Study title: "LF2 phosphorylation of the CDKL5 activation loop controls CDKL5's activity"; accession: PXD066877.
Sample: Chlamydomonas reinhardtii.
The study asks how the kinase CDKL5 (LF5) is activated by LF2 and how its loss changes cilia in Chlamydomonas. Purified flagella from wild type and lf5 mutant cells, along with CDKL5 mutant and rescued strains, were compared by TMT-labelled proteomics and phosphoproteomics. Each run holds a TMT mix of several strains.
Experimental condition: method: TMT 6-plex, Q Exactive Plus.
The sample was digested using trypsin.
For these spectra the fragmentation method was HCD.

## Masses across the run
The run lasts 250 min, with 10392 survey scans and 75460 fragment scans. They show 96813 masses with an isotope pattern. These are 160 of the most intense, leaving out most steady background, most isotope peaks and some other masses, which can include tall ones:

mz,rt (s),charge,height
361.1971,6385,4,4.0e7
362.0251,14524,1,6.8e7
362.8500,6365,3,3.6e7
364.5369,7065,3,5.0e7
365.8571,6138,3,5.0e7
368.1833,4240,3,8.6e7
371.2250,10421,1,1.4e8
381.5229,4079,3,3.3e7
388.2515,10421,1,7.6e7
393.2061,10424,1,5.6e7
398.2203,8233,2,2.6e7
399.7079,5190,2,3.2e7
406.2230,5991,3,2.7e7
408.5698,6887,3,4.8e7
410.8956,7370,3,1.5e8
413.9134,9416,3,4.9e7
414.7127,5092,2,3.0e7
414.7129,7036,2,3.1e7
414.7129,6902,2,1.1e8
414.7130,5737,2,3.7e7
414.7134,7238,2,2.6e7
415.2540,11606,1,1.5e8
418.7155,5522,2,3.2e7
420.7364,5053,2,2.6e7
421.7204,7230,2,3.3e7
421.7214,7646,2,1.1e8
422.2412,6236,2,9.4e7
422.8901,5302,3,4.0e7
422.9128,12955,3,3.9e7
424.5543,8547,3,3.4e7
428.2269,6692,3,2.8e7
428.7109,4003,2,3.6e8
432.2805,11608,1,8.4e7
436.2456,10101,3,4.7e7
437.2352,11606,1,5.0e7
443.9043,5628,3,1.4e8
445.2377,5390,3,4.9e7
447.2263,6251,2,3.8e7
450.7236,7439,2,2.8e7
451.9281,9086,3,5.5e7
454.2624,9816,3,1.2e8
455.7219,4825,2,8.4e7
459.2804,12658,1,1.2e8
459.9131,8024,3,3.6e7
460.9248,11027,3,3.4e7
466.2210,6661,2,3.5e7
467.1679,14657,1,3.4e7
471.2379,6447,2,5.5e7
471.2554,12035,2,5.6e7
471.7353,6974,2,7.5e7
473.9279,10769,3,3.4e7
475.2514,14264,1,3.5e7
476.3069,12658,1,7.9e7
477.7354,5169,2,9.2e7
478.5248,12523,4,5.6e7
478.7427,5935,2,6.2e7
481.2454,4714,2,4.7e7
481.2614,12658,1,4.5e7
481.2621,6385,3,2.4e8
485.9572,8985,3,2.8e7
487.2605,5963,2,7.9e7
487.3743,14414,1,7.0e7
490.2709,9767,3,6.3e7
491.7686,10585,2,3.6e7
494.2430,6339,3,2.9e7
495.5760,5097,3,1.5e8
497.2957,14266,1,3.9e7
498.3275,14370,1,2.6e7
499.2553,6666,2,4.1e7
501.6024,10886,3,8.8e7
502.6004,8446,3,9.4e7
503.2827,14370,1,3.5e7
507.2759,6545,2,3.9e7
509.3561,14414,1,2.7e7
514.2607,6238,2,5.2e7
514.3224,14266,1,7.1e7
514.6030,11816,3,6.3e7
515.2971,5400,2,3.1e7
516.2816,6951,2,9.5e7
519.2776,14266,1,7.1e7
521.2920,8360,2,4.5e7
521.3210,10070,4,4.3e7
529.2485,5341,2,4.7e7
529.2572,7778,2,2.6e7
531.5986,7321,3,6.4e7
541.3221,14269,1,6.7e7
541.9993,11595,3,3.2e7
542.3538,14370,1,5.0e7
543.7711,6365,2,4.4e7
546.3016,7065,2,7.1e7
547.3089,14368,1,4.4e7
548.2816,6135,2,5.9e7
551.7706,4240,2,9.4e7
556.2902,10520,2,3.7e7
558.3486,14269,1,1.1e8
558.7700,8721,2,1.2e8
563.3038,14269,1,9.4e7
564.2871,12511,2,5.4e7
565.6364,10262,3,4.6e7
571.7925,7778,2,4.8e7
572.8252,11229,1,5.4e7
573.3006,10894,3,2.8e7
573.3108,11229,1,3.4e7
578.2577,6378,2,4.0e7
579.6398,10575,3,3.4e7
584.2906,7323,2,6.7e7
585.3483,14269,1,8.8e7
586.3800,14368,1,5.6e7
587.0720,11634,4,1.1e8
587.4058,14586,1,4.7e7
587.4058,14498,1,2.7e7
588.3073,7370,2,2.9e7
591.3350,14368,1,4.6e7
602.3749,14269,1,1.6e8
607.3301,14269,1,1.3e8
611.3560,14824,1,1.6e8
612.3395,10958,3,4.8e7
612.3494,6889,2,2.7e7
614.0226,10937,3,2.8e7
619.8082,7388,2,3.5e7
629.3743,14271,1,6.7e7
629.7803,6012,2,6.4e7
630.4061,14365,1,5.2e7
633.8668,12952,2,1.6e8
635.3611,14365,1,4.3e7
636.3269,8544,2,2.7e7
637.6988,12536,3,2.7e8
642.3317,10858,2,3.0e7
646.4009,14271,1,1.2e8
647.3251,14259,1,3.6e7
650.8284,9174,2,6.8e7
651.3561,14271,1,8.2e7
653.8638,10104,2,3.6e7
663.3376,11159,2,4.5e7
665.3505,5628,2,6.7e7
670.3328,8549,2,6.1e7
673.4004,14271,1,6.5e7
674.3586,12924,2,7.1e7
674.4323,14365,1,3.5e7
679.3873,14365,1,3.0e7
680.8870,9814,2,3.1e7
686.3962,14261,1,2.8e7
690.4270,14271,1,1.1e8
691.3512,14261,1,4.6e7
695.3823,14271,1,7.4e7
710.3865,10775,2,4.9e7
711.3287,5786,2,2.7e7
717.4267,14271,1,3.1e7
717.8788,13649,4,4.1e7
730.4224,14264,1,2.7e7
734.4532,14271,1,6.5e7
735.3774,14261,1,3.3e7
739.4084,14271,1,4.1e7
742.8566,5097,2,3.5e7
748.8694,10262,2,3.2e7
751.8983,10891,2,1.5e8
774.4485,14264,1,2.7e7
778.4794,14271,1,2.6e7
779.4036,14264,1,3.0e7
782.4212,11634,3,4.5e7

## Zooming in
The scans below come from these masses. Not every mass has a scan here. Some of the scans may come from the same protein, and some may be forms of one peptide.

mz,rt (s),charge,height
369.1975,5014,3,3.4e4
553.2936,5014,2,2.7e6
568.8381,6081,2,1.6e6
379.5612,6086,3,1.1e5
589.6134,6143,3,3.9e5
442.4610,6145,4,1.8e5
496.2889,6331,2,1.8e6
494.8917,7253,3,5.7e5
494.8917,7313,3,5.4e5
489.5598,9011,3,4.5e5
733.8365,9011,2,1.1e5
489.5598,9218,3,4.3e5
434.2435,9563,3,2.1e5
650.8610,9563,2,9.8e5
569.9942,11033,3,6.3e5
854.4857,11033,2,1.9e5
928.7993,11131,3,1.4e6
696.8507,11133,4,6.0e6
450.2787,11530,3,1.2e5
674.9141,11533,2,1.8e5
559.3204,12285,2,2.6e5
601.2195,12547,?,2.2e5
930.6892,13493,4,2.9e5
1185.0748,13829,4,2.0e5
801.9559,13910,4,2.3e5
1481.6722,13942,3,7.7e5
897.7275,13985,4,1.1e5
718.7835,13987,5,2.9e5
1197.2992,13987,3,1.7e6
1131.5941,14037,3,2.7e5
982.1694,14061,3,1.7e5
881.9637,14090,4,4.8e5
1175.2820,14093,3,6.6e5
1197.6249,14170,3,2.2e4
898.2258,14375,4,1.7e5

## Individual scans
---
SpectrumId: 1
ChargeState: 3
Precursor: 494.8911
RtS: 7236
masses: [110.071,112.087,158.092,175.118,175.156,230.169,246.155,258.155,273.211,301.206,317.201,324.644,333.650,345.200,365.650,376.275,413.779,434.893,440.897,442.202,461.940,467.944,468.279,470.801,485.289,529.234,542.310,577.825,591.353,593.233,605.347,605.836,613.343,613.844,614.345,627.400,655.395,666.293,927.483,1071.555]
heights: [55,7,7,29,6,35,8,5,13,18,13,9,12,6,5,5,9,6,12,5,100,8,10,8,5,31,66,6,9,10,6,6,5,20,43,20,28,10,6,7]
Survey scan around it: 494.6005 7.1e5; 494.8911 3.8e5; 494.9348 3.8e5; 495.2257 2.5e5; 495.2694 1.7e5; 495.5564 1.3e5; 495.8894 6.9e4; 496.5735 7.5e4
Candidate sequences:
  (+229.16)-SPAGLHS(+79.97)DSM(+15.99)R, probability 75%
  (+229.16)-SPAGLHSDS(+79.97)M(+15.99)R, probability 25%
The peaks do not settle the modification site.
Marked peaks, taking the likeliest candidate:
* 175.12 = y1
* 317.20 = b1
* 485.29 = b3
* 542.31 = b4
* 655.40 = b5
* 158.09 = y1-NH3
* 258.16 = y2-CH4SO
* 593.23 = y5-H3PO4
* 365.65 = y6-H3PO4++
* 627.40 = a5
* 110.07 = imm H
* 112.09 = imm R-NH3
* 230.17 = tag ion

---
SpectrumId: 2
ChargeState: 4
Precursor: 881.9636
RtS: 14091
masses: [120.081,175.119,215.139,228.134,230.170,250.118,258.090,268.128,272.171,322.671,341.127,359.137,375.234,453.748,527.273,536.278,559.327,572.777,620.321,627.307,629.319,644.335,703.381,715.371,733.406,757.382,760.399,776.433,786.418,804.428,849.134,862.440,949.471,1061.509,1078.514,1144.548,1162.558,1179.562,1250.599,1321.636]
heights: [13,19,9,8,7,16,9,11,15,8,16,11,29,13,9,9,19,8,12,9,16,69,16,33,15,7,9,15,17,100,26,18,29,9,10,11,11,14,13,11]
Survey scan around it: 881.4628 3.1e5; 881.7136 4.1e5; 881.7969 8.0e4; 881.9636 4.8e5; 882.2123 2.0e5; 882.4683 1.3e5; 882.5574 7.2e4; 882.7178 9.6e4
Candidate sequences:
  (+229.16)-TLDSGTPC(+57.02)TLATTLLTVNLAATESFAPGDTVR selected as M+2, probability 90%
Marked peaks:
* 175.12 = y1
* 375.23 = y3
* 644.34 = y6
* 322.67 = y6++
* 715.37 = y7
* 862.44 = y8
* 949.47 = y9
* 1078.51 = y10
* 1179.56 = y11
* 1250.60 = y12
* 1321.64 = y13
* 559.33 = b3
* 703.38 = b5
* 804.43 = b6
* 1061.51 = b8
* 1162.56 = b9
* 627.31 = y6-NH3
* 786.42 = b6-H2O
* 1144.55 = b9-H2O
* 776.43 = a6
* 215.14 = internal TL
* 228.13 = internal NL
* 258.09 = internal PC(+57.02)
* 341.13 = internal TPC(+57.02)-H2O
* 359.14 = internal TPC(+57.02)
* 120.08 = imm F
* 230.17 = tag ion

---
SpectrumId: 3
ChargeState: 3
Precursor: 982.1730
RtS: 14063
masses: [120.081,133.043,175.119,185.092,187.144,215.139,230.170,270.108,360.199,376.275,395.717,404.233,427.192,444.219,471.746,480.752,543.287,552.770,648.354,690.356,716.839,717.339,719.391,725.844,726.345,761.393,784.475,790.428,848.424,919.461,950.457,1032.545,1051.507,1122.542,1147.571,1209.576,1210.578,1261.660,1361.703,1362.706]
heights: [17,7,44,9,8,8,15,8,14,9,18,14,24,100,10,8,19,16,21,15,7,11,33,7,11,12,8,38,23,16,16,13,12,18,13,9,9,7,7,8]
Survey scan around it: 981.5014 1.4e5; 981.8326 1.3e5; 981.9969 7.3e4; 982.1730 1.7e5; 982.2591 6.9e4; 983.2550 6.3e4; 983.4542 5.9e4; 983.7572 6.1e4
Candidate sequences:
  (+229.16)-SSPFAAC(+57.02)TASGTTLTLDLASAFVPGDR selected as M+2, probability 90%
Marked peaks:
* 175.12 = y1
* 444.22 = y4
* 543.29 = y5
* 690.36 = y6
* 761.39 = y7
* 848.42 = y8
* 919.46 = y9
* 1032.55 = y10
* 1147.57 = y11
* 1361.70 = y13
* 404.23 = b2
* 648.35 = b4
* 719.39 = b5
* 790.43 = b6
* 950.46 = b7
* 1051.51 = b8
* 1122.54 = b9
* 1209.58 = b10
* 427.19 = y4-NH3
* 185.09 = internal SP
* 187.14 = internal TL-CO
* 215.14 = internal TL
* 270.11 = internal PGD
* 120.08 = imm F
* 133.04 = imm C(cam)
* 230.17 = tag ion
* 1210.58 = b10 isotope
* 1362.71 = y13 isotope

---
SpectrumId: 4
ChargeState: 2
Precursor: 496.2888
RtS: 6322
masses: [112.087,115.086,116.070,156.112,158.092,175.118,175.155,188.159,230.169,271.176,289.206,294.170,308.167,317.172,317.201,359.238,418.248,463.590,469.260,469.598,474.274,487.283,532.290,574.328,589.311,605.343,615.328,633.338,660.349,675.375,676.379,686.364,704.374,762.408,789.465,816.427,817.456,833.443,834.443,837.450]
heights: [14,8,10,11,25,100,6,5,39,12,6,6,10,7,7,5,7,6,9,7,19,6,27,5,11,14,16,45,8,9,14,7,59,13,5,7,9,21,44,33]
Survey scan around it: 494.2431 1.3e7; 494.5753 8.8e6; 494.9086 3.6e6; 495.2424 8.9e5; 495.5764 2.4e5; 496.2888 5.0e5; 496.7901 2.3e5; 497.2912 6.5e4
Candidate sequences:
  (+229.16)-STNTALR, probability 98%
Marked peaks:
* 175.12 = y1
* 359.24 = y3
* 574.33 = y5
* 675.38 = y6
* 317.20 = b1
* 418.25 = b2
* 532.29 = b3
* 633.34 = b4
* 704.37 = b5
* 817.46 = b6
* 158.09 = y1-NH3
* 271.18 = y2-NH3
* 615.33 = b4-H2O
* 686.36 = b5-H2O
* 289.21 = a1
* 605.34 = a4
* 676.38 = a5
* 789.47 = a6
* 487.28 = prec-H2O++
* 112.09 = imm R-NH3
* 230.17 = tag ion

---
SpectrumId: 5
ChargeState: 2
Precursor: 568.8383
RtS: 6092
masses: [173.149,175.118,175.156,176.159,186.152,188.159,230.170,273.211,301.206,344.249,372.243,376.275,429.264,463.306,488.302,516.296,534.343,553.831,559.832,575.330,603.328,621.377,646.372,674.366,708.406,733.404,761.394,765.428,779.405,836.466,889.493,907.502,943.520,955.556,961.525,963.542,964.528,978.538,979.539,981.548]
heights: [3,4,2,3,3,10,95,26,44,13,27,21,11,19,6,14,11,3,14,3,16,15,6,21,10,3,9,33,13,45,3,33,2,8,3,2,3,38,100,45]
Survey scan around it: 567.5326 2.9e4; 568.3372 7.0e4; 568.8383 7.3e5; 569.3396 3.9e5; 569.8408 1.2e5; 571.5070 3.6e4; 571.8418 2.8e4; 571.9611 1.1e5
Candidate sequences:
  (+229.16)-AAGSSASK(+229.16), probability 99%
Marked peaks:
* 376.28 = y1
* 463.31 = y2
* 534.34 = y3
* 621.38 = y4
* 708.41 = y5
* 765.43 = y6
* 836.47 = y7
* 301.21 = b1
* 372.24 = b2
* 429.26 = b3
* 516.30 = b4
* 603.33 = b5
* 674.37 = b6
* 761.39 = b7
* 273.21 = a1
* 344.25 = a2
* 488.30 = a4
* 575.33 = a5
* 646.37 = a6
* 733.40 = a7
* 559.83 = prec-H2O++
* 230.17 = tag ion

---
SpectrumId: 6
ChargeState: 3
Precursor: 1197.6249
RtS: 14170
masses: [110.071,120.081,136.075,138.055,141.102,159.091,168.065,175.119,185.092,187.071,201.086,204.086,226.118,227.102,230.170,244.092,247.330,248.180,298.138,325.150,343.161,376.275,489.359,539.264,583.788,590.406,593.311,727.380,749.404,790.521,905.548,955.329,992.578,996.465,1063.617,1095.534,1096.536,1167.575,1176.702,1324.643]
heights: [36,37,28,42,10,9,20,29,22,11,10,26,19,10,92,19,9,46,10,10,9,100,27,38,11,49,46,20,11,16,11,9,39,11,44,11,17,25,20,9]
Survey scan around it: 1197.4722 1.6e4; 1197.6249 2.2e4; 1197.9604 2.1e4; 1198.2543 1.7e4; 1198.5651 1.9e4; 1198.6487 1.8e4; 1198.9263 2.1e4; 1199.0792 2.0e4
Candidate sequences:
  (+229.16)-TFN(+0.98)GVC(+57.02)SVASATTVTGTTNEALLASDTVTLK(+229.16) selected as M+2, probability 90%
Marked peaks:
* 376.28 = y1
* 489.36 = y2
* 590.41 = y3
* 790.52 = y5
* 905.55 = y6
* 992.58 = y7
* 1063.62 = y8
* 1176.70 = y9
* 593.31 = b3
* 749.40 = b5
* 996.47 = b7
* 1095.53 = b8
* 1324.64 = b11
* 201.09 = internal EA
* 244.09 = internal NE
* 120.08 = imm F
* 230.17 = tag ion
* 1096.54 = b8 isotope

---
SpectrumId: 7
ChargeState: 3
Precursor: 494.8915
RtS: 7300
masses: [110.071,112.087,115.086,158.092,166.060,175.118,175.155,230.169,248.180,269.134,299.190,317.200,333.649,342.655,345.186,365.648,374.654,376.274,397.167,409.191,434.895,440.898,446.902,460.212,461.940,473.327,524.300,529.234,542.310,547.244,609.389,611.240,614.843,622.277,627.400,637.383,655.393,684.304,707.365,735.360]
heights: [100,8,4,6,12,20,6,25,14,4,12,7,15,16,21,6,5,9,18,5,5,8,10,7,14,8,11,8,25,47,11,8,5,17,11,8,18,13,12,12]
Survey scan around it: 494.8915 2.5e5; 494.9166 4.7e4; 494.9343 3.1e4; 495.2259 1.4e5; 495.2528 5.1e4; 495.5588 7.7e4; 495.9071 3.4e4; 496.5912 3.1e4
Candidate sequences:
  (+229.16)-S(+79.97)PAGLHSDSM(+15.99)R, probability 98%
Marked peaks:
* 175.12 = y1
* 611.24 = y5
* 374.65 = y6++
* 397.17 = b1
* 622.28 = b4
* 735.36 = b5
* 158.09 = y1-NH3
* 345.19 = y3-CH4SO
* 460.21 = y4-CH4SO
* 684.30 = y6-CH4SO
* 342.66 = y6-CH4SO++
* 365.65 = y6-H2O++
* 547.24 = b3-H2O
* 524.30 = b4-H3PO4
* 637.38 = b5-H3PO4
* 707.37 = a5
* 110.07 = imm H
* 112.09 = imm R-NH3
* 230.17 = tag ion

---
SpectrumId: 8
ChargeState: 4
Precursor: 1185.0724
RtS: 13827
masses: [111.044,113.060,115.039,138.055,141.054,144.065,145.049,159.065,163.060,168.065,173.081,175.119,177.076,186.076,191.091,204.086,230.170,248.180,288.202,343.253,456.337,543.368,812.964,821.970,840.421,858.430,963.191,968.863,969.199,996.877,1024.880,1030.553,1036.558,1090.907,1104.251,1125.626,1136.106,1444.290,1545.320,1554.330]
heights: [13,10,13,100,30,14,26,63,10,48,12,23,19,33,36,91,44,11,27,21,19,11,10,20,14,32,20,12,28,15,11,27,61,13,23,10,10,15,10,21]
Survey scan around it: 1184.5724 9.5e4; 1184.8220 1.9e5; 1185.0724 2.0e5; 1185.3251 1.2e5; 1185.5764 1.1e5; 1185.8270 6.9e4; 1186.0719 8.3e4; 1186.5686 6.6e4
Candidate sequences: none found

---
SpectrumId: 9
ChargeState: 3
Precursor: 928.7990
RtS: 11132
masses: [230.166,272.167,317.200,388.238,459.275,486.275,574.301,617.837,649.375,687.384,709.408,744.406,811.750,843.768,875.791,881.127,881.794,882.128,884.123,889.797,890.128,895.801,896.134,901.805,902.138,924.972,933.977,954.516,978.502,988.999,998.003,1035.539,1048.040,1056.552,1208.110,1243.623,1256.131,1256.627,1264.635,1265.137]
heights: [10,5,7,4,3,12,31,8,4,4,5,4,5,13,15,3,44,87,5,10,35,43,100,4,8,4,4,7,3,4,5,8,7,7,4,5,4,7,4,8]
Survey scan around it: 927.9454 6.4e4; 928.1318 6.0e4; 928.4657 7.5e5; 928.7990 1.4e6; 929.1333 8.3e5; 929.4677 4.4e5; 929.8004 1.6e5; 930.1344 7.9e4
Candidate sequences:
  (+229.16)-SAADLGARPPS(+79.97)AGTGAGAEQPPSRPR selected as M+1, probability 65%
  (+229.16)-SAADLGARPPSAGTGAGAEQPPS(+79.97)RPR selected as M+1, probability 15%
  (+229.16)-SAADLGARPPSAGT(+79.97)GAGAEQPPSRPR selected as M+1, probability 5%
The peaks do not settle the modification site.
Marked peaks, taking the likeliest candidate:
* 272.17 = y2
* 709.41 = y6
* 317.20 = b1
* 388.24 = b2
* 459.28 = b3
* 574.30 = b4
* 687.38 = b5
* 744.41 = b6
* 486.28 = b8++
* 1056.55 = y22-H3PO4++
* 954.52 = b8-NH3
* 617.84 = b11-H3PO4++
* 924.97 = b19-H3PO4++
* 989.00 = b20-H3PO4++
* 895.80 = prec-H3PO4+++
* 896.13 = prec-H3PO4+++ isotope

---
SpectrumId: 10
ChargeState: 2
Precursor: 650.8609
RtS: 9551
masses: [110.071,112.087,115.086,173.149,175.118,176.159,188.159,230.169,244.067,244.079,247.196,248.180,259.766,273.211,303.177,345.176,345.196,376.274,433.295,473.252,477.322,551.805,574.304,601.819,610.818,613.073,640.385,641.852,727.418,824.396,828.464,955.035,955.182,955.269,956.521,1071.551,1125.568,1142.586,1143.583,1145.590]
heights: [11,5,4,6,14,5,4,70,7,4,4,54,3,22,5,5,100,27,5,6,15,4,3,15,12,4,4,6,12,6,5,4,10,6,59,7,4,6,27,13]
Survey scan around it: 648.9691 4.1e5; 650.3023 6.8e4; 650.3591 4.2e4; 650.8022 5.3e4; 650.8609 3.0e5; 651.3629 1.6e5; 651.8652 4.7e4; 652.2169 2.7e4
Candidate sequences:
  (+229.16)-N(+0.98)GATSYTK(+229.16), probability 99%
Marked peaks:
* 376.27 = y1
* 477.32 = y2
* 640.39 = y3
* 727.42 = y4
* 828.46 = y5
* 956.52 = y7
* 345.20 = b1
* 473.25 = b3
* 574.30 = b4
* 824.40 = b6
* 641.85 = prec-H2O++
* 230.17 = tag ion

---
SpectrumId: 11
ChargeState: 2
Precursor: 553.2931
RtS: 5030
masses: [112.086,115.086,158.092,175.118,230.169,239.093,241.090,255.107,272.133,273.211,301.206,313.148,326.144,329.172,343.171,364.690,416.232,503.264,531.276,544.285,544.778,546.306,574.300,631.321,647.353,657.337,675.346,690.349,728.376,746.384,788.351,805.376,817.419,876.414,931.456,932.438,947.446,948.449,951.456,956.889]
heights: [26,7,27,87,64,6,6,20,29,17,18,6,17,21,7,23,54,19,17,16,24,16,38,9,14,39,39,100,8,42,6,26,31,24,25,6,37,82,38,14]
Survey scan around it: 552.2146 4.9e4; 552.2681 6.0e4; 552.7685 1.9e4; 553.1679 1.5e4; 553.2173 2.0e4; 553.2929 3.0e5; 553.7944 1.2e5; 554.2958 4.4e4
Candidate sequences:
  (+229.16)-ADSATAANR, probability 99%
Marked peaks:
* 175.12 = y1
* 690.35 = y7
* 805.38 = y8
* 301.21 = b1
* 416.23 = b2
* 503.26 = b3
* 574.30 = b4
* 675.35 = b5
* 746.38 = b6
* 817.42 = b7
* 931.46 = b8
* 158.09 = y1-NH3
* 272.13 = y2-NH3
* 343.17 = y3-NH3
* 788.35 = y8-NH3
* 657.34 = b5-H2O
* 728.38 = b6-H2O
* 273.21 = a1
* 546.31 = a4
* 647.35 = a5
* 544.29 = prec-H2O++
* 544.78 = prec-NH3++
* 112.09 = imm R-NH3
* 230.17 = tag ion

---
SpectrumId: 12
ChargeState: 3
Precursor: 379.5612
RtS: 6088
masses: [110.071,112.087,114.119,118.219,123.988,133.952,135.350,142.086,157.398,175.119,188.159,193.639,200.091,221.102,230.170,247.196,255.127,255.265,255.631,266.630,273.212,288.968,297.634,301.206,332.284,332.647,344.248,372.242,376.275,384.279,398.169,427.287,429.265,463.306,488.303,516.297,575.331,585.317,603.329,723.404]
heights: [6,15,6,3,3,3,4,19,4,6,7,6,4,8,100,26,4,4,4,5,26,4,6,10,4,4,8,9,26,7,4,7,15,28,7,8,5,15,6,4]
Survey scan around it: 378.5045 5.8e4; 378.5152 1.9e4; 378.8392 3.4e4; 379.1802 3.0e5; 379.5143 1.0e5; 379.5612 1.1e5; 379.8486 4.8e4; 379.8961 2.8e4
Same neutral mass as scan 5, in a different charge state and at about the same time. Shared peaks include scan 5's b1, b2, b3, b4, b5, y1 and y2.
Candidate sequences:
  (+229.16)-AAGSSASK(+229.16), probability 99%
Marked peaks:
* 376.28 = y1
* 463.31 = y2
* 301.21 = b1
* 372.24 = b2
* 429.27 = b3
* 516.30 = b4
* 603.33 = b5
* 585.32 = b5-H2O
* 273.21 = a1
* 344.25 = a2
* 488.30 = a4
* 575.33 = a5
* 230.17 = tag ion

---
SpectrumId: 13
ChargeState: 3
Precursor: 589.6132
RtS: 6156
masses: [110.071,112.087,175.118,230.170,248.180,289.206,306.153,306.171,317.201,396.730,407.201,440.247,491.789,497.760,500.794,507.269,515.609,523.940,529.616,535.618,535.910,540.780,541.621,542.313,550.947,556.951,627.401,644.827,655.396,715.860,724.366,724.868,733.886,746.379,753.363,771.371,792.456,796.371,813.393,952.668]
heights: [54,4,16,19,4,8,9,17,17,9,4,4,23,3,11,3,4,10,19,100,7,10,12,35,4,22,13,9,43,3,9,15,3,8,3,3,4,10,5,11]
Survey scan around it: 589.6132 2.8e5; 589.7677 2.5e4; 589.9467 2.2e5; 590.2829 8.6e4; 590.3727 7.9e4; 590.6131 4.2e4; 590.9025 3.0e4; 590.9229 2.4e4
Candidate sequences:
  (+229.16)-SPAGLHSDS(+79.97)M(+15.99)RQR, probability 95%
Marked peaks:
* 175.12 = y1
* 317.20 = b1
* 542.31 = b4
* 655.40 = b5
* 792.46 = b6
* 396.73 = b6++
* 440.25 = b7++
* 497.76 = b8++
* 289.21 = a1
* 627.40 = a5
* 556.95 = prec-H3PO4+++
* 110.07 = imm H
* 112.09 = imm R-NH3
* 230.17 = tag ion

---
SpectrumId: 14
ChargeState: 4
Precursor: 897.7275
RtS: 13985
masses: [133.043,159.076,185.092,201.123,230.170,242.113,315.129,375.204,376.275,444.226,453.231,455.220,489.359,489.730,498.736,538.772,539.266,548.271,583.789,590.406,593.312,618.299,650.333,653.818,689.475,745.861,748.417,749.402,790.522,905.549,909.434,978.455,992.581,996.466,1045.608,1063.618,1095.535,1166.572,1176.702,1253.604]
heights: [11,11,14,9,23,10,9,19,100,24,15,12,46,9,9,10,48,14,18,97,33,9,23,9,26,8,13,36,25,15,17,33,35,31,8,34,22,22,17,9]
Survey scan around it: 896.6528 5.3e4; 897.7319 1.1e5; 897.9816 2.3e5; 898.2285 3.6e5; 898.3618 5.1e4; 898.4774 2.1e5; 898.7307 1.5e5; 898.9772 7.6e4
Candidate sequences:
  (+229.16)-TFNGVC(+57.02)SVASATTVTGTTNEALLASDTVTLK(+229.16), probability 90%
Marked peaks:
* 376.28 = y1
* 489.36 = y2
* 590.41 = y3
* 689.48 = y4
* 790.52 = y5
* 905.55 = y6
* 992.58 = y7
* 1063.62 = y8
* 1176.70 = y9
* 748.42 = b5
* 1045.61 = y8-H2O
* 978.46 = b7-NH3
* 159.08 = internal AS
* 201.12 = internal TV
* 315.13 = internal NEA
* 133.04 = imm C(cam)
* 230.17 = tag ion

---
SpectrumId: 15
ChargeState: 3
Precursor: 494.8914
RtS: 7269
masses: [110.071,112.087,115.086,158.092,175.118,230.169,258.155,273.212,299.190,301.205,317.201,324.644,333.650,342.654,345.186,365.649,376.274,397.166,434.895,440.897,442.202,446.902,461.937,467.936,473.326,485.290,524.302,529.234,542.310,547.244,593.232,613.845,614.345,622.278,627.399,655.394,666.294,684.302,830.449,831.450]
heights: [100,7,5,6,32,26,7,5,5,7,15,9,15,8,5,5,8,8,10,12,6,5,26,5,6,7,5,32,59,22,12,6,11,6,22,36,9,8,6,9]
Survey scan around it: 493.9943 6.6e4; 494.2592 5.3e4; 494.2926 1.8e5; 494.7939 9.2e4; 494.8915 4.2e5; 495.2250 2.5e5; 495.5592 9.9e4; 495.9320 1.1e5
Against scan 13, this peptide measures about 284.17 Da lighter. Shared peaks include scan 13's b1, b4, b5 and y1.
Candidate sequences:
  (+229.16)-SPAGLHS(+79.97)DSM(+15.99)R, probability 70%
  (+229.16)-SPAGLHSDS(+79.97)M(+15.99)R, probability 30%
The peaks do not settle the modification site.
Marked peaks, taking the likeliest candidate:
* 175.12 = y1
* 317.20 = b1
* 485.29 = b3
* 542.31 = b4
* 655.39 = b5
* 158.09 = y1-NH3
* 258.16 = y2-CH4SO
* 345.19 = y3-CH4SO
* 593.23 = y5-H3PO4
* 365.65 = y6-H3PO4++
* 524.30 = b4-H2O
* 627.40 = a5
* 110.07 = imm H
* 112.09 = imm R-NH3
* 230.17 = tag ion

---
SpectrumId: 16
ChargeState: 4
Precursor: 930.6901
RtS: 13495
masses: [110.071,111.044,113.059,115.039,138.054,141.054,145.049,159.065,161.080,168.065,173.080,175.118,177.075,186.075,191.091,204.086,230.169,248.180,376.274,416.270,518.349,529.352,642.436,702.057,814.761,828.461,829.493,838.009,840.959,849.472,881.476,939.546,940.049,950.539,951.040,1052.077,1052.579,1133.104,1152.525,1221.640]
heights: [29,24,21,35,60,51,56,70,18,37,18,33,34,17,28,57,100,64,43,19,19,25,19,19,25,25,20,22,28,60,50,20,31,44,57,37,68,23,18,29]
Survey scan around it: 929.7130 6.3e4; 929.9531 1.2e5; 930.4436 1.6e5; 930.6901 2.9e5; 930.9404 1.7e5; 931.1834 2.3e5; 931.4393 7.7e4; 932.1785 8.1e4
Candidate sequences:
  (+229.16)-SVIIAAANSTAAK(+229.16) plus an N-glycan near 2044 Da; its composition is open, taking the precursor as the M+1 isotope peak, probability 90%
Marked peaks:
* 376.27 = y1
* 518.35 = y3
* 416.27 = b2
* 529.35 = b3
* 642.44 = b4
* 138.05 = oxonium HexNAc fragment
* 168.07 = oxonium HexNAc-2H2O
* 186.08 = oxonium HexNAc-H2O
* 204.09 = oxonium HexNAc
* 838.01 = Y0++
* 939.55 = Y1++
* 230.17 = tag ion
* 940.05 = Y1++ isotope

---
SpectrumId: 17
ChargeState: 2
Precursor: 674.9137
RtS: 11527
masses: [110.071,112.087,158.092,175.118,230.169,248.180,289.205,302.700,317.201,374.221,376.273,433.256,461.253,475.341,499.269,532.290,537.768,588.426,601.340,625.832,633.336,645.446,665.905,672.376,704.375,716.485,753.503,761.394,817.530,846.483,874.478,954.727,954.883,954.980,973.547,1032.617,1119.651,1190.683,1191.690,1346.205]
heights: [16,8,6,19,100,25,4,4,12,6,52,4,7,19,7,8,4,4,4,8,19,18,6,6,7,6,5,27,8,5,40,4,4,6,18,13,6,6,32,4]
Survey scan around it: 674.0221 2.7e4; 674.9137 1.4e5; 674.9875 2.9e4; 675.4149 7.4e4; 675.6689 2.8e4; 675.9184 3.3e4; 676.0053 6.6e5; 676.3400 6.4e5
Candidate sequences:
  (+229.16)-SGSATAGLVK(+229.16), probability 99%
Marked peaks:
* 376.27 = y1
* 475.34 = y2
* 588.43 = y3
* 645.45 = y4
* 716.49 = y5
* 817.53 = y6
* 1032.62 = y9
* 317.20 = b1
* 374.22 = b2
* 461.25 = b3
* 532.29 = b4
* 633.34 = b5
* 704.38 = b6
* 761.39 = b7
* 874.48 = b8
* 973.55 = b9
* 289.21 = a1
* 433.26 = a3
* 846.48 = a8
* 665.91 = prec-H2O++
* 230.17 = tag ion

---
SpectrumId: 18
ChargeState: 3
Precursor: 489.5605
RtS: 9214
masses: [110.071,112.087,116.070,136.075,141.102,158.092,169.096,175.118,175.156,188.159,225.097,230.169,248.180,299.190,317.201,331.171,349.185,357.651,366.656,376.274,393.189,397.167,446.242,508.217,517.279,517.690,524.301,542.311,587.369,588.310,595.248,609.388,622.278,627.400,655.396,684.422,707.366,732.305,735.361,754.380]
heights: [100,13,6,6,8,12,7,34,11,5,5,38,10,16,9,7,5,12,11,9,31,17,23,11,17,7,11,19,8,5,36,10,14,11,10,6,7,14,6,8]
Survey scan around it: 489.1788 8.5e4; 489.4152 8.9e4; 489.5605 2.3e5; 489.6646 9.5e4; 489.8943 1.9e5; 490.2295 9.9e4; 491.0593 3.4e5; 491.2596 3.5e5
Compared with scan 7, the neutral mass is about 15.99 Da lighter. Recurring here: scan 7's b1, b4, b5 and y1. Shifted by that mass, divided by the ion's charge: that scan's y5 to 595.25, y6++ to 366.66.
Candidate sequences:
  (+229.16)-S(+79.97)PAGLHSDSMR, probability 99%
Marked peaks:
* 175.12 = y1
* 393.19 = y3
* 508.22 = y4
* 595.25 = y5
* 732.31 = y6
* 366.66 = y6++
* 397.17 = b1
* 622.28 = b4
* 735.36 = b5
* 158.09 = y1-NH3
* 357.65 = y6-H2O++
* 524.30 = b4-H3PO4
* 707.37 = a5
* 141.10 = internal PA-CO
* 169.10 = internal PA
* 225.10 = internal HS
* 110.07 = imm H
* 112.09 = imm R-NH3
* 230.17 = tag ion

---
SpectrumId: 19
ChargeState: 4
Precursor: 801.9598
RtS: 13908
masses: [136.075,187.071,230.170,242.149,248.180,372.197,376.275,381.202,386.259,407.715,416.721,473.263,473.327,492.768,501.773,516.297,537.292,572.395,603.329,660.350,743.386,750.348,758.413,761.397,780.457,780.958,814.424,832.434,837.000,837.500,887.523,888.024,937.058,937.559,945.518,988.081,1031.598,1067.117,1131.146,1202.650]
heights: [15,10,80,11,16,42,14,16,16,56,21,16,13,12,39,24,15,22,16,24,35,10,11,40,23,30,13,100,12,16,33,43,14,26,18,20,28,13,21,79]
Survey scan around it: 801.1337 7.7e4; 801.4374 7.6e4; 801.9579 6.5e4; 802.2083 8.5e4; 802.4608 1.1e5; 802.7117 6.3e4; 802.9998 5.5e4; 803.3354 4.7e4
Candidate sequences:
  (+229.16)-AGSASGTAIGAASTVTIK(+229.16)PTFVSAVATGPR, probability 90%
Marked peaks:
* 758.41 = y8
* 1202.65 = y12
* 780.46 = y13++
* 837.00 = y14++
* 887.52 = y15++
* 937.06 = y16++
* 516.30 = b4
* 603.33 = b5
* 660.35 = b6
* 761.40 = b7
* 832.43 = b8
* 945.52 = b9
* 743.39 = b7-H2O
* 814.42 = b8-H2O
* 242.15 = internal AIG
* 572.40 = internal TIK(+229.16)
* 230.17 = tag ion
* 780.96 = y13++ isotope
* 837.50 = y14++ isotope
* 888.02 = y15++ isotope
* 937.56 = y16++ isotope

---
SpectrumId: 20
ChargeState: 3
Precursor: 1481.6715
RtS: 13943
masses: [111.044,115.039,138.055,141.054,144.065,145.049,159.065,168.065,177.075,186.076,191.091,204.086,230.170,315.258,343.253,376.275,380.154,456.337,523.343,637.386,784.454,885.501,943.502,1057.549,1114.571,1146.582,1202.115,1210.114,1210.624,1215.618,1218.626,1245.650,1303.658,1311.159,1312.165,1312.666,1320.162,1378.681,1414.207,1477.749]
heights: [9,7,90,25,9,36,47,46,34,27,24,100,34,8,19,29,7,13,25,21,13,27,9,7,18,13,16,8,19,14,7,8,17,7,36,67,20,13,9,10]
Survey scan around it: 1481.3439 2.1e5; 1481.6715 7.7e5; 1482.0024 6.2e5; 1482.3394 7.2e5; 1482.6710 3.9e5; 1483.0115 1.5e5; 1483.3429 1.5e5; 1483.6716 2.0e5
Candidate sequences:
  (+229.16)-LLGNTTDVYASGDTFNFK(+229.16) carrying about 2020 Da of N-glycan of unsettled composition, taking the precursor as the M+2 isotope peak, probability 90%
Marked peaks:
* 376.28 = y1
* 523.34 = y2
* 637.39 = y3
* 784.45 = y4
* 885.50 = y5
* 1057.55 = y7
* 1215.62 = y9
* 1378.68 = y10
* 1477.75 = y11
* 343.25 = b1
* 456.34 = b2
* 315.26 = a1
* 138.06 = oxonium HexNAc fragment
* 144.07 = oxonium HexNAc fragment
* 168.07 = oxonium HexNAc-2H2O
* 186.08 = oxonium HexNAc-H2O
* 204.09 = oxonium HexNAc
* 1312.67 = Y1++
* 1414.21 = Y2++
* 230.17 = tag ion

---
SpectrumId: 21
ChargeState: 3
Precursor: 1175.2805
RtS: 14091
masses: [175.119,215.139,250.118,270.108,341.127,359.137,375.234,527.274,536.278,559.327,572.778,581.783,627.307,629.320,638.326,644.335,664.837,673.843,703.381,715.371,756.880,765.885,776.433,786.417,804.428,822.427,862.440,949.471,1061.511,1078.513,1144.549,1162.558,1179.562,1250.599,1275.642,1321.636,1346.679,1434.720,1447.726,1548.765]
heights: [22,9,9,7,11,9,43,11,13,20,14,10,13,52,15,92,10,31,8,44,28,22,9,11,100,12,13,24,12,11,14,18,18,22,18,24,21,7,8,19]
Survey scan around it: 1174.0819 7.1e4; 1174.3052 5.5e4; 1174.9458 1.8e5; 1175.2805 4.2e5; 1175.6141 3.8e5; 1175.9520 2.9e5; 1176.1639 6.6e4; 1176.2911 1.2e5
Candidate sequences:
  (+229.16)-TLDSGTPC(+57.02)TLATTLLTVNLAATESFAPGDTVR selected as M+1, probability 98%
Marked peaks:
* 175.12 = y1
* 375.23 = y3
* 644.34 = y6
* 715.37 = y7
* 862.44 = y8
* 949.47 = y9
* 1078.51 = y10
* 1179.56 = y11
* 1250.60 = y12
* 1321.64 = y13
* 1434.72 = y14
* 559.33 = b3
* 703.38 = b5
* 804.43 = b6
* 1061.51 = b8
* 1162.56 = b9
* 1275.64 = b10
* 1346.68 = b11
* 1447.73 = b12
* 1548.77 = b13
* 627.31 = y6-NH3
* 765.89 = y15-H2O++
* 786.42 = b6-H2O
* 1144.55 = b9-H2O
* 776.43 = a6
* 215.14 = internal TL
* 270.11 = internal PGD
* 341.13 = internal TPC(+57.02)-H2O
* 359.14 = internal TPC(+57.02)

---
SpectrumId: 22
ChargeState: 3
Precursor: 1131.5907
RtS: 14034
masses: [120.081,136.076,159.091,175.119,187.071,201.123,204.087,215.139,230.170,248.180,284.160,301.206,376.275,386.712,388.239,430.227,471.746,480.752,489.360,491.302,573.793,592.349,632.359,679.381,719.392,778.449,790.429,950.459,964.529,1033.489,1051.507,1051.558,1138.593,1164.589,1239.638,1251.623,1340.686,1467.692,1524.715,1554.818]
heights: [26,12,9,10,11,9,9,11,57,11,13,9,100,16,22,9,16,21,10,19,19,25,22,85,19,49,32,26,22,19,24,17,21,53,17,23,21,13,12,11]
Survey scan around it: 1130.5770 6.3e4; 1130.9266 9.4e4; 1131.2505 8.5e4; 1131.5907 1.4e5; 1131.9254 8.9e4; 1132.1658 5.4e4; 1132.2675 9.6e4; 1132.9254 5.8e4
Candidate sequences:
  (+229.16)-ASPFSAC(+57.02)TLSTDGLTVTLTTSSWVSTDK(+229.16) selected as M+1, probability 99%
Marked peaks:
* 376.28 = y1
* 491.30 = y2
* 592.35 = y3
* 679.38 = y4
* 778.45 = y5
* 964.53 = y6
* 1051.56 = y7
* 1138.59 = y8
* 1239.64 = y9
* 1340.69 = y10
* 1554.82 = y12
* 301.21 = b1
* 388.24 = b2
* 632.36 = b4
* 719.39 = b5
* 790.43 = b6
* 950.46 = b7
* 1051.51 = b8
* 1164.59 = b9
* 1251.62 = b10
* 1467.69 = b12
* 1524.72 = b13
* 1033.49 = b8-H2O
* 201.12 = internal LS
* 215.14 = internal TL
* 120.08 = imm F
* 159.09 = imm W
* 230.17 = tag ion

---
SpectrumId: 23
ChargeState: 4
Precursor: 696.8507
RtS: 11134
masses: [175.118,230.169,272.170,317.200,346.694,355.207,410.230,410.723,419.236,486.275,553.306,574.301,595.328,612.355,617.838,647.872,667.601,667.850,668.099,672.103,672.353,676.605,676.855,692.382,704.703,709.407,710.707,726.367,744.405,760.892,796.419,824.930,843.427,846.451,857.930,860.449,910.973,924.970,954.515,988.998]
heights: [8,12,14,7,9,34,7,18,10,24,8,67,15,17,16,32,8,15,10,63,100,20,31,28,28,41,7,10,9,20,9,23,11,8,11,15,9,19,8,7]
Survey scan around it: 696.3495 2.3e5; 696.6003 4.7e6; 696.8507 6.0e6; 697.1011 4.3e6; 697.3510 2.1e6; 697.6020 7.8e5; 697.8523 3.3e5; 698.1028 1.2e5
Candidate sequences:
  (+229.16)-SAADLGARPPS(+79.97)AGTGAGAEQPPSRPR selected as M+1, probability 98%
Marked peaks:
* 175.12 = y1
* 272.17 = y2
* 612.36 = y5
* 709.41 = y6
* 355.21 = y6++
* 419.24 = y7++
* 726.37 = y15++
* 317.20 = b1
* 574.30 = b4
* 744.41 = b6
* 486.28 = b8++
* 595.33 = y5-NH3
* 692.38 = y6-NH3
* 346.69 = y6-NH3++
* 410.23 = y7-H2O++
* 410.72 = y7-NH3++
* 857.93 = y18-H3PO4++
* 954.52 = b8-NH3
* 617.84 = b11-H3PO4++
* 796.42 = b16-H3PO4++
* 824.93 = b17-H3PO4++
* 860.45 = b18-H3PO4++
* 924.97 = b19-H3PO4++
* 989.00 = b20-H3PO4++
* 672.10 = prec-H3PO4++++
* 230.17 = tag ion
* 672.35 = prec-H3PO4++++ isotope

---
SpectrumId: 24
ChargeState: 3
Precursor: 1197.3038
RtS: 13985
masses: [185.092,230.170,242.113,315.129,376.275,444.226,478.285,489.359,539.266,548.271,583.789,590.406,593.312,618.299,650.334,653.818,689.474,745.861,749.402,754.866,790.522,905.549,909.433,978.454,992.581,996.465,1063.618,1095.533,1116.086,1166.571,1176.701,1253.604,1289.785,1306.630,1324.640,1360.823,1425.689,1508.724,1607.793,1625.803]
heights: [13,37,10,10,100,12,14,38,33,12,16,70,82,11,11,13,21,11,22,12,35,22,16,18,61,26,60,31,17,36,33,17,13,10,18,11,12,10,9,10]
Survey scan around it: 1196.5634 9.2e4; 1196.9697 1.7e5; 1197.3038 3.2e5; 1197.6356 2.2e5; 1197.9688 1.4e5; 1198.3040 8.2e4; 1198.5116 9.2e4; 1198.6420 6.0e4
Candidate sequences:
  (+229.16)-TFN(+0.98)GVC(+57.02)SVASATTVTGTTNEALLASDTVTLK(+229.16) selected as M+1, probability 90%
Marked peaks:
* 376.28 = y1
* 489.36 = y2
* 590.41 = y3
* 689.47 = y4
* 790.52 = y5
* 905.55 = y6
* 992.58 = y7
* 1063.62 = y8
* 1176.70 = y9
* 1289.79 = y10
* 1360.82 = y11
* 478.29 = b2
* 593.31 = b3
* 650.33 = b4
* 749.40 = b5
* 909.43 = b6
* 996.47 = b7
* 1095.53 = b8
* 1166.57 = b9
* 1253.60 = b10
* 1324.64 = b11
* 1425.69 = b12
* 1625.80 = b14
* 978.45 = b7-H2O
* 1306.63 = b11-H2O
* 1508.72 = b13-H2O
* 1607.79 = b14-H2O
* 315.13 = internal NEA
* 230.17 = tag ion

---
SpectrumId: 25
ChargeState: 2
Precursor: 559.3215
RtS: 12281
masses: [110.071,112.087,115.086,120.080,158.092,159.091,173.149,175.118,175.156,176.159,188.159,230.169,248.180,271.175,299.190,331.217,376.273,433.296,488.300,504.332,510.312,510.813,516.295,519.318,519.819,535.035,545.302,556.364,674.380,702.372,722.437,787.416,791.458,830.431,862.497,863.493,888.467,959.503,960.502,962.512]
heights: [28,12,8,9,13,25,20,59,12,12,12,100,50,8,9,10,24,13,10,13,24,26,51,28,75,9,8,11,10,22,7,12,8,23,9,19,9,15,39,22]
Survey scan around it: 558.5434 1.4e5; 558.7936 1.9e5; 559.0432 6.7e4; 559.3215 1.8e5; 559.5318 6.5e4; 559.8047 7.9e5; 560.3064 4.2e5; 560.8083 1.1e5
Candidate sequences:
  (+229.16)-TGQWQLR, probability 98%
Marked peaks:
* 175.12 = y1
* 787.42 = y6
* 331.22 = b1
* 516.30 = b3
* 702.37 = b4
* 830.43 = b5
* 158.09 = y1-NH3
* 271.18 = y2-NH3
* 488.30 = a3
* 674.38 = a4
* 112.09 = imm R-NH3
* 159.09 = imm W
* 230.17 = tag ion

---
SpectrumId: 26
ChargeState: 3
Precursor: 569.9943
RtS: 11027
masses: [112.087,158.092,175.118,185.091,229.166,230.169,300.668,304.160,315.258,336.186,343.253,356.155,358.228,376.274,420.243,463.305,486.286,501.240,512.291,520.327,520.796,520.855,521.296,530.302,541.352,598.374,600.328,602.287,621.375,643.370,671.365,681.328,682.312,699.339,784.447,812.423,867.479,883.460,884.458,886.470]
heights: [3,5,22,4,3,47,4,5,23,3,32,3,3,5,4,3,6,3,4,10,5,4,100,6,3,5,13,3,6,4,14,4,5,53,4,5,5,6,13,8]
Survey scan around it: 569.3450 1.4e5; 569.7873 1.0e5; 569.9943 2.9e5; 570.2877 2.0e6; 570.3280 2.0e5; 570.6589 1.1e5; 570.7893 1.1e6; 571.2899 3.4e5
Candidate sequences:
  (+229.16)-GAQNALTTTTGSK(+229.16), probability 99%
Marked peaks:
* 376.27 = y1
* 463.31 = y2
* 520.33 = y3
* 621.38 = y4
* 358.23 = b2
* 486.29 = b3
* 600.33 = b4
* 671.37 = b5
* 784.45 = b6
* 867.48 = b7-H2O
* 643.37 = a5
* 230.17 = tag ion

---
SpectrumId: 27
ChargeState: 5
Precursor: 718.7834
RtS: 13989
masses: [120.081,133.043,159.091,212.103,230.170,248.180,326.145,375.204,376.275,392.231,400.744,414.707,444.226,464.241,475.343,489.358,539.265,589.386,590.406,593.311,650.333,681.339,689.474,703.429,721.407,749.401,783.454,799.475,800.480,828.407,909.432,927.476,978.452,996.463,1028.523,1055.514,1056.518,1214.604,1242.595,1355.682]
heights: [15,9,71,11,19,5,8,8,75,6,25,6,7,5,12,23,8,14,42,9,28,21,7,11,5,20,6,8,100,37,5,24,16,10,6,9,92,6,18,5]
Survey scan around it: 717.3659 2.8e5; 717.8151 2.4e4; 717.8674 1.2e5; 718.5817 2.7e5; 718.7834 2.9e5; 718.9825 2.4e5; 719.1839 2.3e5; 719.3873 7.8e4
Candidate sequences:
  (+229.16)-TFN(+0.98)GVC(+57.02)SVASATTVTGTTNEALLASDTVTLK(+229.16) selected as M+1, probability 90%
Marked peaks:
* 376.28 = y1
* 489.36 = y2
* 590.41 = y3
* 689.47 = y4
* 593.31 = b3
* 650.33 = b4
* 749.40 = b5
* 909.43 = b6
* 996.46 = b7
* 978.45 = b7-H2O
* 721.41 = a5
* 120.08 = imm F
* 133.04 = imm C(cam)
* 230.17 = tag ion

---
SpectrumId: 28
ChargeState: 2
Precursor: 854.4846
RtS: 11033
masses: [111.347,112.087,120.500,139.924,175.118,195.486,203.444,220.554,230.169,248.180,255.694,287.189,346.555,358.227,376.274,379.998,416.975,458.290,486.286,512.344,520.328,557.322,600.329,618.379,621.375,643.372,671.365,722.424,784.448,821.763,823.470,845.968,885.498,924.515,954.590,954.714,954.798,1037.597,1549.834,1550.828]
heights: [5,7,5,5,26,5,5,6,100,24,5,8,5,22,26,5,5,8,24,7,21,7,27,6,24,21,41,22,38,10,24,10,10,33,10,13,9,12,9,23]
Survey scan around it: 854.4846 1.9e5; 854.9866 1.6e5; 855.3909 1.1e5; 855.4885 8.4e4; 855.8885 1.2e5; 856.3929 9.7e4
The same neutral mass as scan 26, at another charge and at about the same time. Shared peaks include that scan's b2, b3, b4, b5, b6, y1, y3 and y4.
Candidate sequences:
  (+229.16)-GAQNALTTTTGSK(+229.16), probability 99%
Marked peaks:
* 376.27 = y1
* 520.33 = y3
* 621.38 = y4
* 722.42 = y5
* 823.47 = y6
* 924.52 = y7
* 1037.60 = y8
* 287.19 = b1
* 358.23 = b2
* 486.29 = b3
* 600.33 = b4
* 671.37 = b5
* 784.45 = b6
* 885.50 = b7
* 458.29 = a3
* 643.37 = a5
* 845.97 = prec-NH3++
* 230.17 = tag ion

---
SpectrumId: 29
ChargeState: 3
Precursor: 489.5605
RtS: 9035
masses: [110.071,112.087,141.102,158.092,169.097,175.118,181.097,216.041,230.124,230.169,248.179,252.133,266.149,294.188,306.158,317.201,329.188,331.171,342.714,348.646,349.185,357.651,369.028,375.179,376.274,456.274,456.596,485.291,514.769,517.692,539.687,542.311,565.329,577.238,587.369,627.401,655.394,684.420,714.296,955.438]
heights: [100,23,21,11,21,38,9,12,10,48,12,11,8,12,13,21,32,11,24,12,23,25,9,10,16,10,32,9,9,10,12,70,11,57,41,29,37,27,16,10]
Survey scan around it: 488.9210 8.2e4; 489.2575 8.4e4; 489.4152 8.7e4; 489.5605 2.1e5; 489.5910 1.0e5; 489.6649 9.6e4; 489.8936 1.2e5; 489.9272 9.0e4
Against scan 13, this peptide measures about 300.16 Da lighter. Shared peaks include scan 13's b1, b4, b5 and y1.
Candidate sequences:
  (+229.16)-SPAGLHSDS(+79.97)MR, probability 85%
  (+229.16)-SPAGLHS(+79.97)DSMR, probability 15%
The peaks do not settle the modification site.
Marked peaks, taking the likeliest candidate:
* 175.12 = y1
* 306.16 = y2
* 317.20 = b1
* 485.29 = b3
* 542.31 = b4
* 655.39 = b5
* 158.09 = y1-NH3
* 375.18 = y3-H3PO4
* 577.24 = y5-H3PO4
* 714.30 = y6-H3PO4
* 357.65 = y6-H3PO4++
* 955.44 = y9-H3PO4
* 627.40 = a5
* 141.10 = internal PA-CO
* 169.10 = internal PA
* 110.07 = imm H
* 112.09 = imm R-NH3
* 230.17 = tag ion

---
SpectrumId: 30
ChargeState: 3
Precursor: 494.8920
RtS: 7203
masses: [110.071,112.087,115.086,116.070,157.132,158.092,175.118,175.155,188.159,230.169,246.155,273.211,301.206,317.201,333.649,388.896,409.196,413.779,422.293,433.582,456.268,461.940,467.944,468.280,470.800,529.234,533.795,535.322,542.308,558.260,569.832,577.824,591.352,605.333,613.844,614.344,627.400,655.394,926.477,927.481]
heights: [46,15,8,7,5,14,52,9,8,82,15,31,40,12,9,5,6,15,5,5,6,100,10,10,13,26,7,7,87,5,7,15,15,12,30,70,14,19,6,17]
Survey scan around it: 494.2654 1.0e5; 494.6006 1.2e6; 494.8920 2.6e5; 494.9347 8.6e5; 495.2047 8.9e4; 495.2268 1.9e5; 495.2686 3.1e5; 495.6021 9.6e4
Compared with scan 29, the neutral mass is about 15.99 Da heavier. The peaks in common include scan 29's b1, b4, b5 and y1.
Candidate sequences:
  (+229.16)-SPAGLHS(+79.97)DSM(+15.99)R, probability 75%
  (+229.16)-SPAGLHSDS(+79.97)M(+15.99)R, probability 15%
The peaks do not settle the modification site.
Marked peaks, taking the likeliest candidate:
* 175.12 = y1
* 317.20 = b1
* 542.31 = b4
* 655.39 = b5
* 158.09 = y1-NH3
* 627.40 = a5
* 110.07 = imm H
* 112.09 = imm R-NH3
* 230.17 = tag ion

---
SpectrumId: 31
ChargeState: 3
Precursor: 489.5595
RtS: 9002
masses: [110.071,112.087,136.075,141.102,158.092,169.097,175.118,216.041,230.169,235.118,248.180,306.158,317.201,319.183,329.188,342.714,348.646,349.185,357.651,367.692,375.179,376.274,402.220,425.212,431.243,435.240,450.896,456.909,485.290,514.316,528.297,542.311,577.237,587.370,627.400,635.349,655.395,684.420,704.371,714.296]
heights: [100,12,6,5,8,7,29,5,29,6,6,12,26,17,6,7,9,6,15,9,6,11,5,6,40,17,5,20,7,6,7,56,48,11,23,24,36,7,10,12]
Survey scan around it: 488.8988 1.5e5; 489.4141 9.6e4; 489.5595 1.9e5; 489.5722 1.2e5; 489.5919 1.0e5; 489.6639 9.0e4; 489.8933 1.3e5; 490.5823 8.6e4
Same precursor as scan 29. The peaks in common include scan 29's b1, b3, b4, b5, y1 and y2.
Candidate sequences:
  (+229.16)-SPAGLHSDS(+79.97)MR, probability 85%
  (+229.16)-SPAGLHS(+79.97)DSMR, probability 15%
The peaks do not settle the modification site.
Marked peaks, taking the likeliest candidate:
* 175.12 = y1
* 306.16 = y2
* 317.20 = b1
* 485.29 = b3
* 542.31 = b4
* 655.40 = b5
* 158.09 = y1-NH3
* 375.18 = y3-H3PO4
* 577.24 = y5-H3PO4
* 714.30 = y6-H3PO4
* 357.65 = y6-H3PO4++
* 431.24 = b7-H2O++
* 514.32 = a4
* 627.40 = a5
* 141.10 = internal PA-CO
* 169.10 = internal PA
* 110.07 = imm H
* 112.09 = imm R-NH3
* 230.17 = tag ion

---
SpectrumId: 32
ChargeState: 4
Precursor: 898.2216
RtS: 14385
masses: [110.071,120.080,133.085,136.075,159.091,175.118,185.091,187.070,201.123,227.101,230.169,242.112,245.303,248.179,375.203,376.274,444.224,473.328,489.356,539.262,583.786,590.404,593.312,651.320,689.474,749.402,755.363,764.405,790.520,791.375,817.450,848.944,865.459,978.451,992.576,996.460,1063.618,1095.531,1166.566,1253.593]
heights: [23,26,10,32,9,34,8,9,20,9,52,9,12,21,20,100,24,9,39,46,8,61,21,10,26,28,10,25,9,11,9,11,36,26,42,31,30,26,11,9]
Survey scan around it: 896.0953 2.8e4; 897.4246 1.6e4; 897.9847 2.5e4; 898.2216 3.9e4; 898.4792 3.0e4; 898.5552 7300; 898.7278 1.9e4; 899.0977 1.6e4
Candidate sequences:
  (+229.16)-TFN(+0.98)GVC(+57.02)SVASATTVTGTTNEALLASDTVTLK(+229.16) selected as M+1, probability 90%
Marked peaks:
* 376.27 = y1
* 489.36 = y2
* 590.40 = y3
* 689.47 = y4
* 790.52 = y5
* 992.58 = y7
* 1063.62 = y8
* 593.31 = b3
* 749.40 = b5
* 996.46 = b7
* 1095.53 = b8
* 1166.57 = b9
* 1253.59 = b10
* 978.45 = b7-H2O
* 201.12 = internal TV
* 120.08 = imm F
* 230.17 = tag ion

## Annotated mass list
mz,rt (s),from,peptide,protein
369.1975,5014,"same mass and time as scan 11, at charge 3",(+229.16)-ADSATAANR,Uncharacterized protein (A0A2K3DCH9)
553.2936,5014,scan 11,(+229.16)-ADSATAANR,Uncharacterized protein (A0A2K3DCH9)
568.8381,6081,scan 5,(+229.16)-AAGSSASK(+229.16),Uncharacterized protein (A0A2K3DCH9)
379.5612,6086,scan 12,(+229.16)-AAGSSASK(+229.16),Uncharacterized protein (A0A2K3DCH9)
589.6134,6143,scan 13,(+229.16)-SPAGLHSDS(+79.97)M(+15.99)RQR,Fibrocystin-L (A0A2K3DKH4)
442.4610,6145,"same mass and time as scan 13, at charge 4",(+229.16)-SPAGLHSDS(+79.97)M(+15.99)RQR,Fibrocystin-L (A0A2K3DKH4)
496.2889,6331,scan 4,(+229.16)-STNTALR,Uncharacterized protein (A0A2K3DCH9)
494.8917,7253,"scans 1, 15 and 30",(+229.16)-SPAGLHS(+79.97)DSM(+15.99)R (site uncertain),Fibrocystin-L (A0A2K3DKH4)
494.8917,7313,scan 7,(+229.16)-S(+79.97)PAGLHSDSM(+15.99)R,Fibrocystin-L (A0A2K3DKH4)
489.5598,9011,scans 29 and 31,(+229.16)-SPAGLHSDS(+79.97)MR (site uncertain),Fibrocystin-L (A0A2K3DKH4)
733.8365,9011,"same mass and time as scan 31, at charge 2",(+229.16)-SPAGLHSDS(+79.97)MR (site uncertain),Fibrocystin-L (A0A2K3DKH4)
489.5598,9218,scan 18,(+229.16)-S(+79.97)PAGLHSDSMR,Fibrocystin-L (A0A2K3DKH4)
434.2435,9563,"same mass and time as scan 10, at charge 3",(+229.16)-N(+0.98)GATSYTK(+229.16),Uncharacterized protein (A0A2K3DCH9)
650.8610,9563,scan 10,(+229.16)-N(+0.98)GATSYTK(+229.16),Uncharacterized protein (A0A2K3DCH9)
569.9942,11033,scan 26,(+229.16)-GAQNALTTTTGSK(+229.16),Uncharacterized protein (A0A2K3DCH9)
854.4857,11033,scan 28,(+229.16)-GAQNALTTTTGSK(+229.16),Uncharacterized protein (A0A2K3DCH9)
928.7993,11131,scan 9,(+229.16)-SAADLGARPPS(+79.97)AGTGAGAEQPPSRPR selected as M+1 (site uncertain),Fibrocystin-L (A0A2K3DKH4)
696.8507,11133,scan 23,(+229.16)-SAADLGARPPS(+79.97)AGTGAGAEQPPSRPR selected as M+1,Fibrocystin-L (A0A2K3DKH4)
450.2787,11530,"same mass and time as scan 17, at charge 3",(+229.16)-SGSATAGLVK(+229.16),Uncharacterized protein (A0A2K3DCH9)
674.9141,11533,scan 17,(+229.16)-SGSATAGLVK(+229.16),Uncharacterized protein (A0A2K3DCH9)
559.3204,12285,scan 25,(+229.16)-TGQWQLR,Uncharacterized protein (A0A2K3DCH9)
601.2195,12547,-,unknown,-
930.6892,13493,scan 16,"(+229.16)-SVIIAAANSTAAK(+229.16) with an N-glycan of about 2044 Da, composition not settled, taking the precursor as the M+1 isotope peak",Uncharacterized protein (A0A2K3DCH9)
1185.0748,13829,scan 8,unknown,-
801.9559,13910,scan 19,(+229.16)-AGSASGTAIGAASTVTIK(+229.16)PTFVSAVATGPR,Uncharacterized protein (A0A2K3DCH9)
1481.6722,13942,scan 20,"(+229.16)-LLGNTTDVYASGDTFNFK(+229.16) carrying about 2020 Da of N-glycan of unsettled composition, taking the precursor as the M+2 isotope peak",a variant or close relative of Uncharacterized protein (A0A2K3DCH9)
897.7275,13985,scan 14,(+229.16)-TFNGVC(+57.02)SVASATTVTGTTNEALLASDTVTLK(+229.16),Uncharacterized protein (A0A2K3DCH9)
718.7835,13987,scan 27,(+229.16)-TFN(+0.98)GVC(+57.02)SVASATTVTGTTNEALLASDTVTLK(+229.16) selected as M+1,Uncharacterized protein (A0A2K3DCH9)
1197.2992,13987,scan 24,(+229.16)-TFN(+0.98)GVC(+57.02)SVASATTVTGTTNEALLASDTVTLK(+229.16) selected as M+1,Uncharacterized protein (A0A2K3DCH9)
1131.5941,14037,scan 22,(+229.16)-ASPFSAC(+57.02)TLSTDGLTVTLTTSSWVSTDK(+229.16) selected as M+1,Uncharacterized protein (A0A2K3DCH9)
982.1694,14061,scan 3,(+229.16)-SSPFAAC(+57.02)TASGTTLTLDLASAFVPGDR selected as M+2,Uncharacterized protein (A0A2K3DCH9)
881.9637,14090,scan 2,(+229.16)-TLDSGTPC(+57.02)TLATTLLTVNLAATESFAPGDTVR selected as M+2,Uncharacterized protein (A0A2K3DCH9)
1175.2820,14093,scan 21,(+229.16)-TLDSGTPC(+57.02)TLATTLLTVNLAATESFAPGDTVR selected as M+1,Uncharacterized protein (A0A2K3DCH9)
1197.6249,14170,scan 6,(+229.16)-TFN(+0.98)GVC(+57.02)SVASATTVTGTTNEALLASDTVTLK(+229.16) selected as M+2,Uncharacterized protein (A0A2K3DCH9)
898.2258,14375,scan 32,(+229.16)-TFN(+0.98)GVC(+57.02)SVASATTVTGTTNEALLASDTVTLK(+229.16) selected as M+1,Uncharacterized protein (A0A2K3DCH9)

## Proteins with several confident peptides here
- Scans 1, 7, 9, 13, 15, 18, 23, 29, 30 and 31: 3 peptides of Fibrocystin-L (CHLRE_07g340450v5, A0A2K3DKH4). These scans cover residues 4847-4872 and 4937-4949 of its 4952 residues.
- Scans 2, 3, 4, 5, 6, 10, 11, 12, 14, 16, 17, 19, 20, 21, 22, 24, 25, 26, 27, 28 and 32: 14 peptides of Uncharacterized protein (CHLRE_09g392867v5, A0A2K3DCH9) or of its close relatives.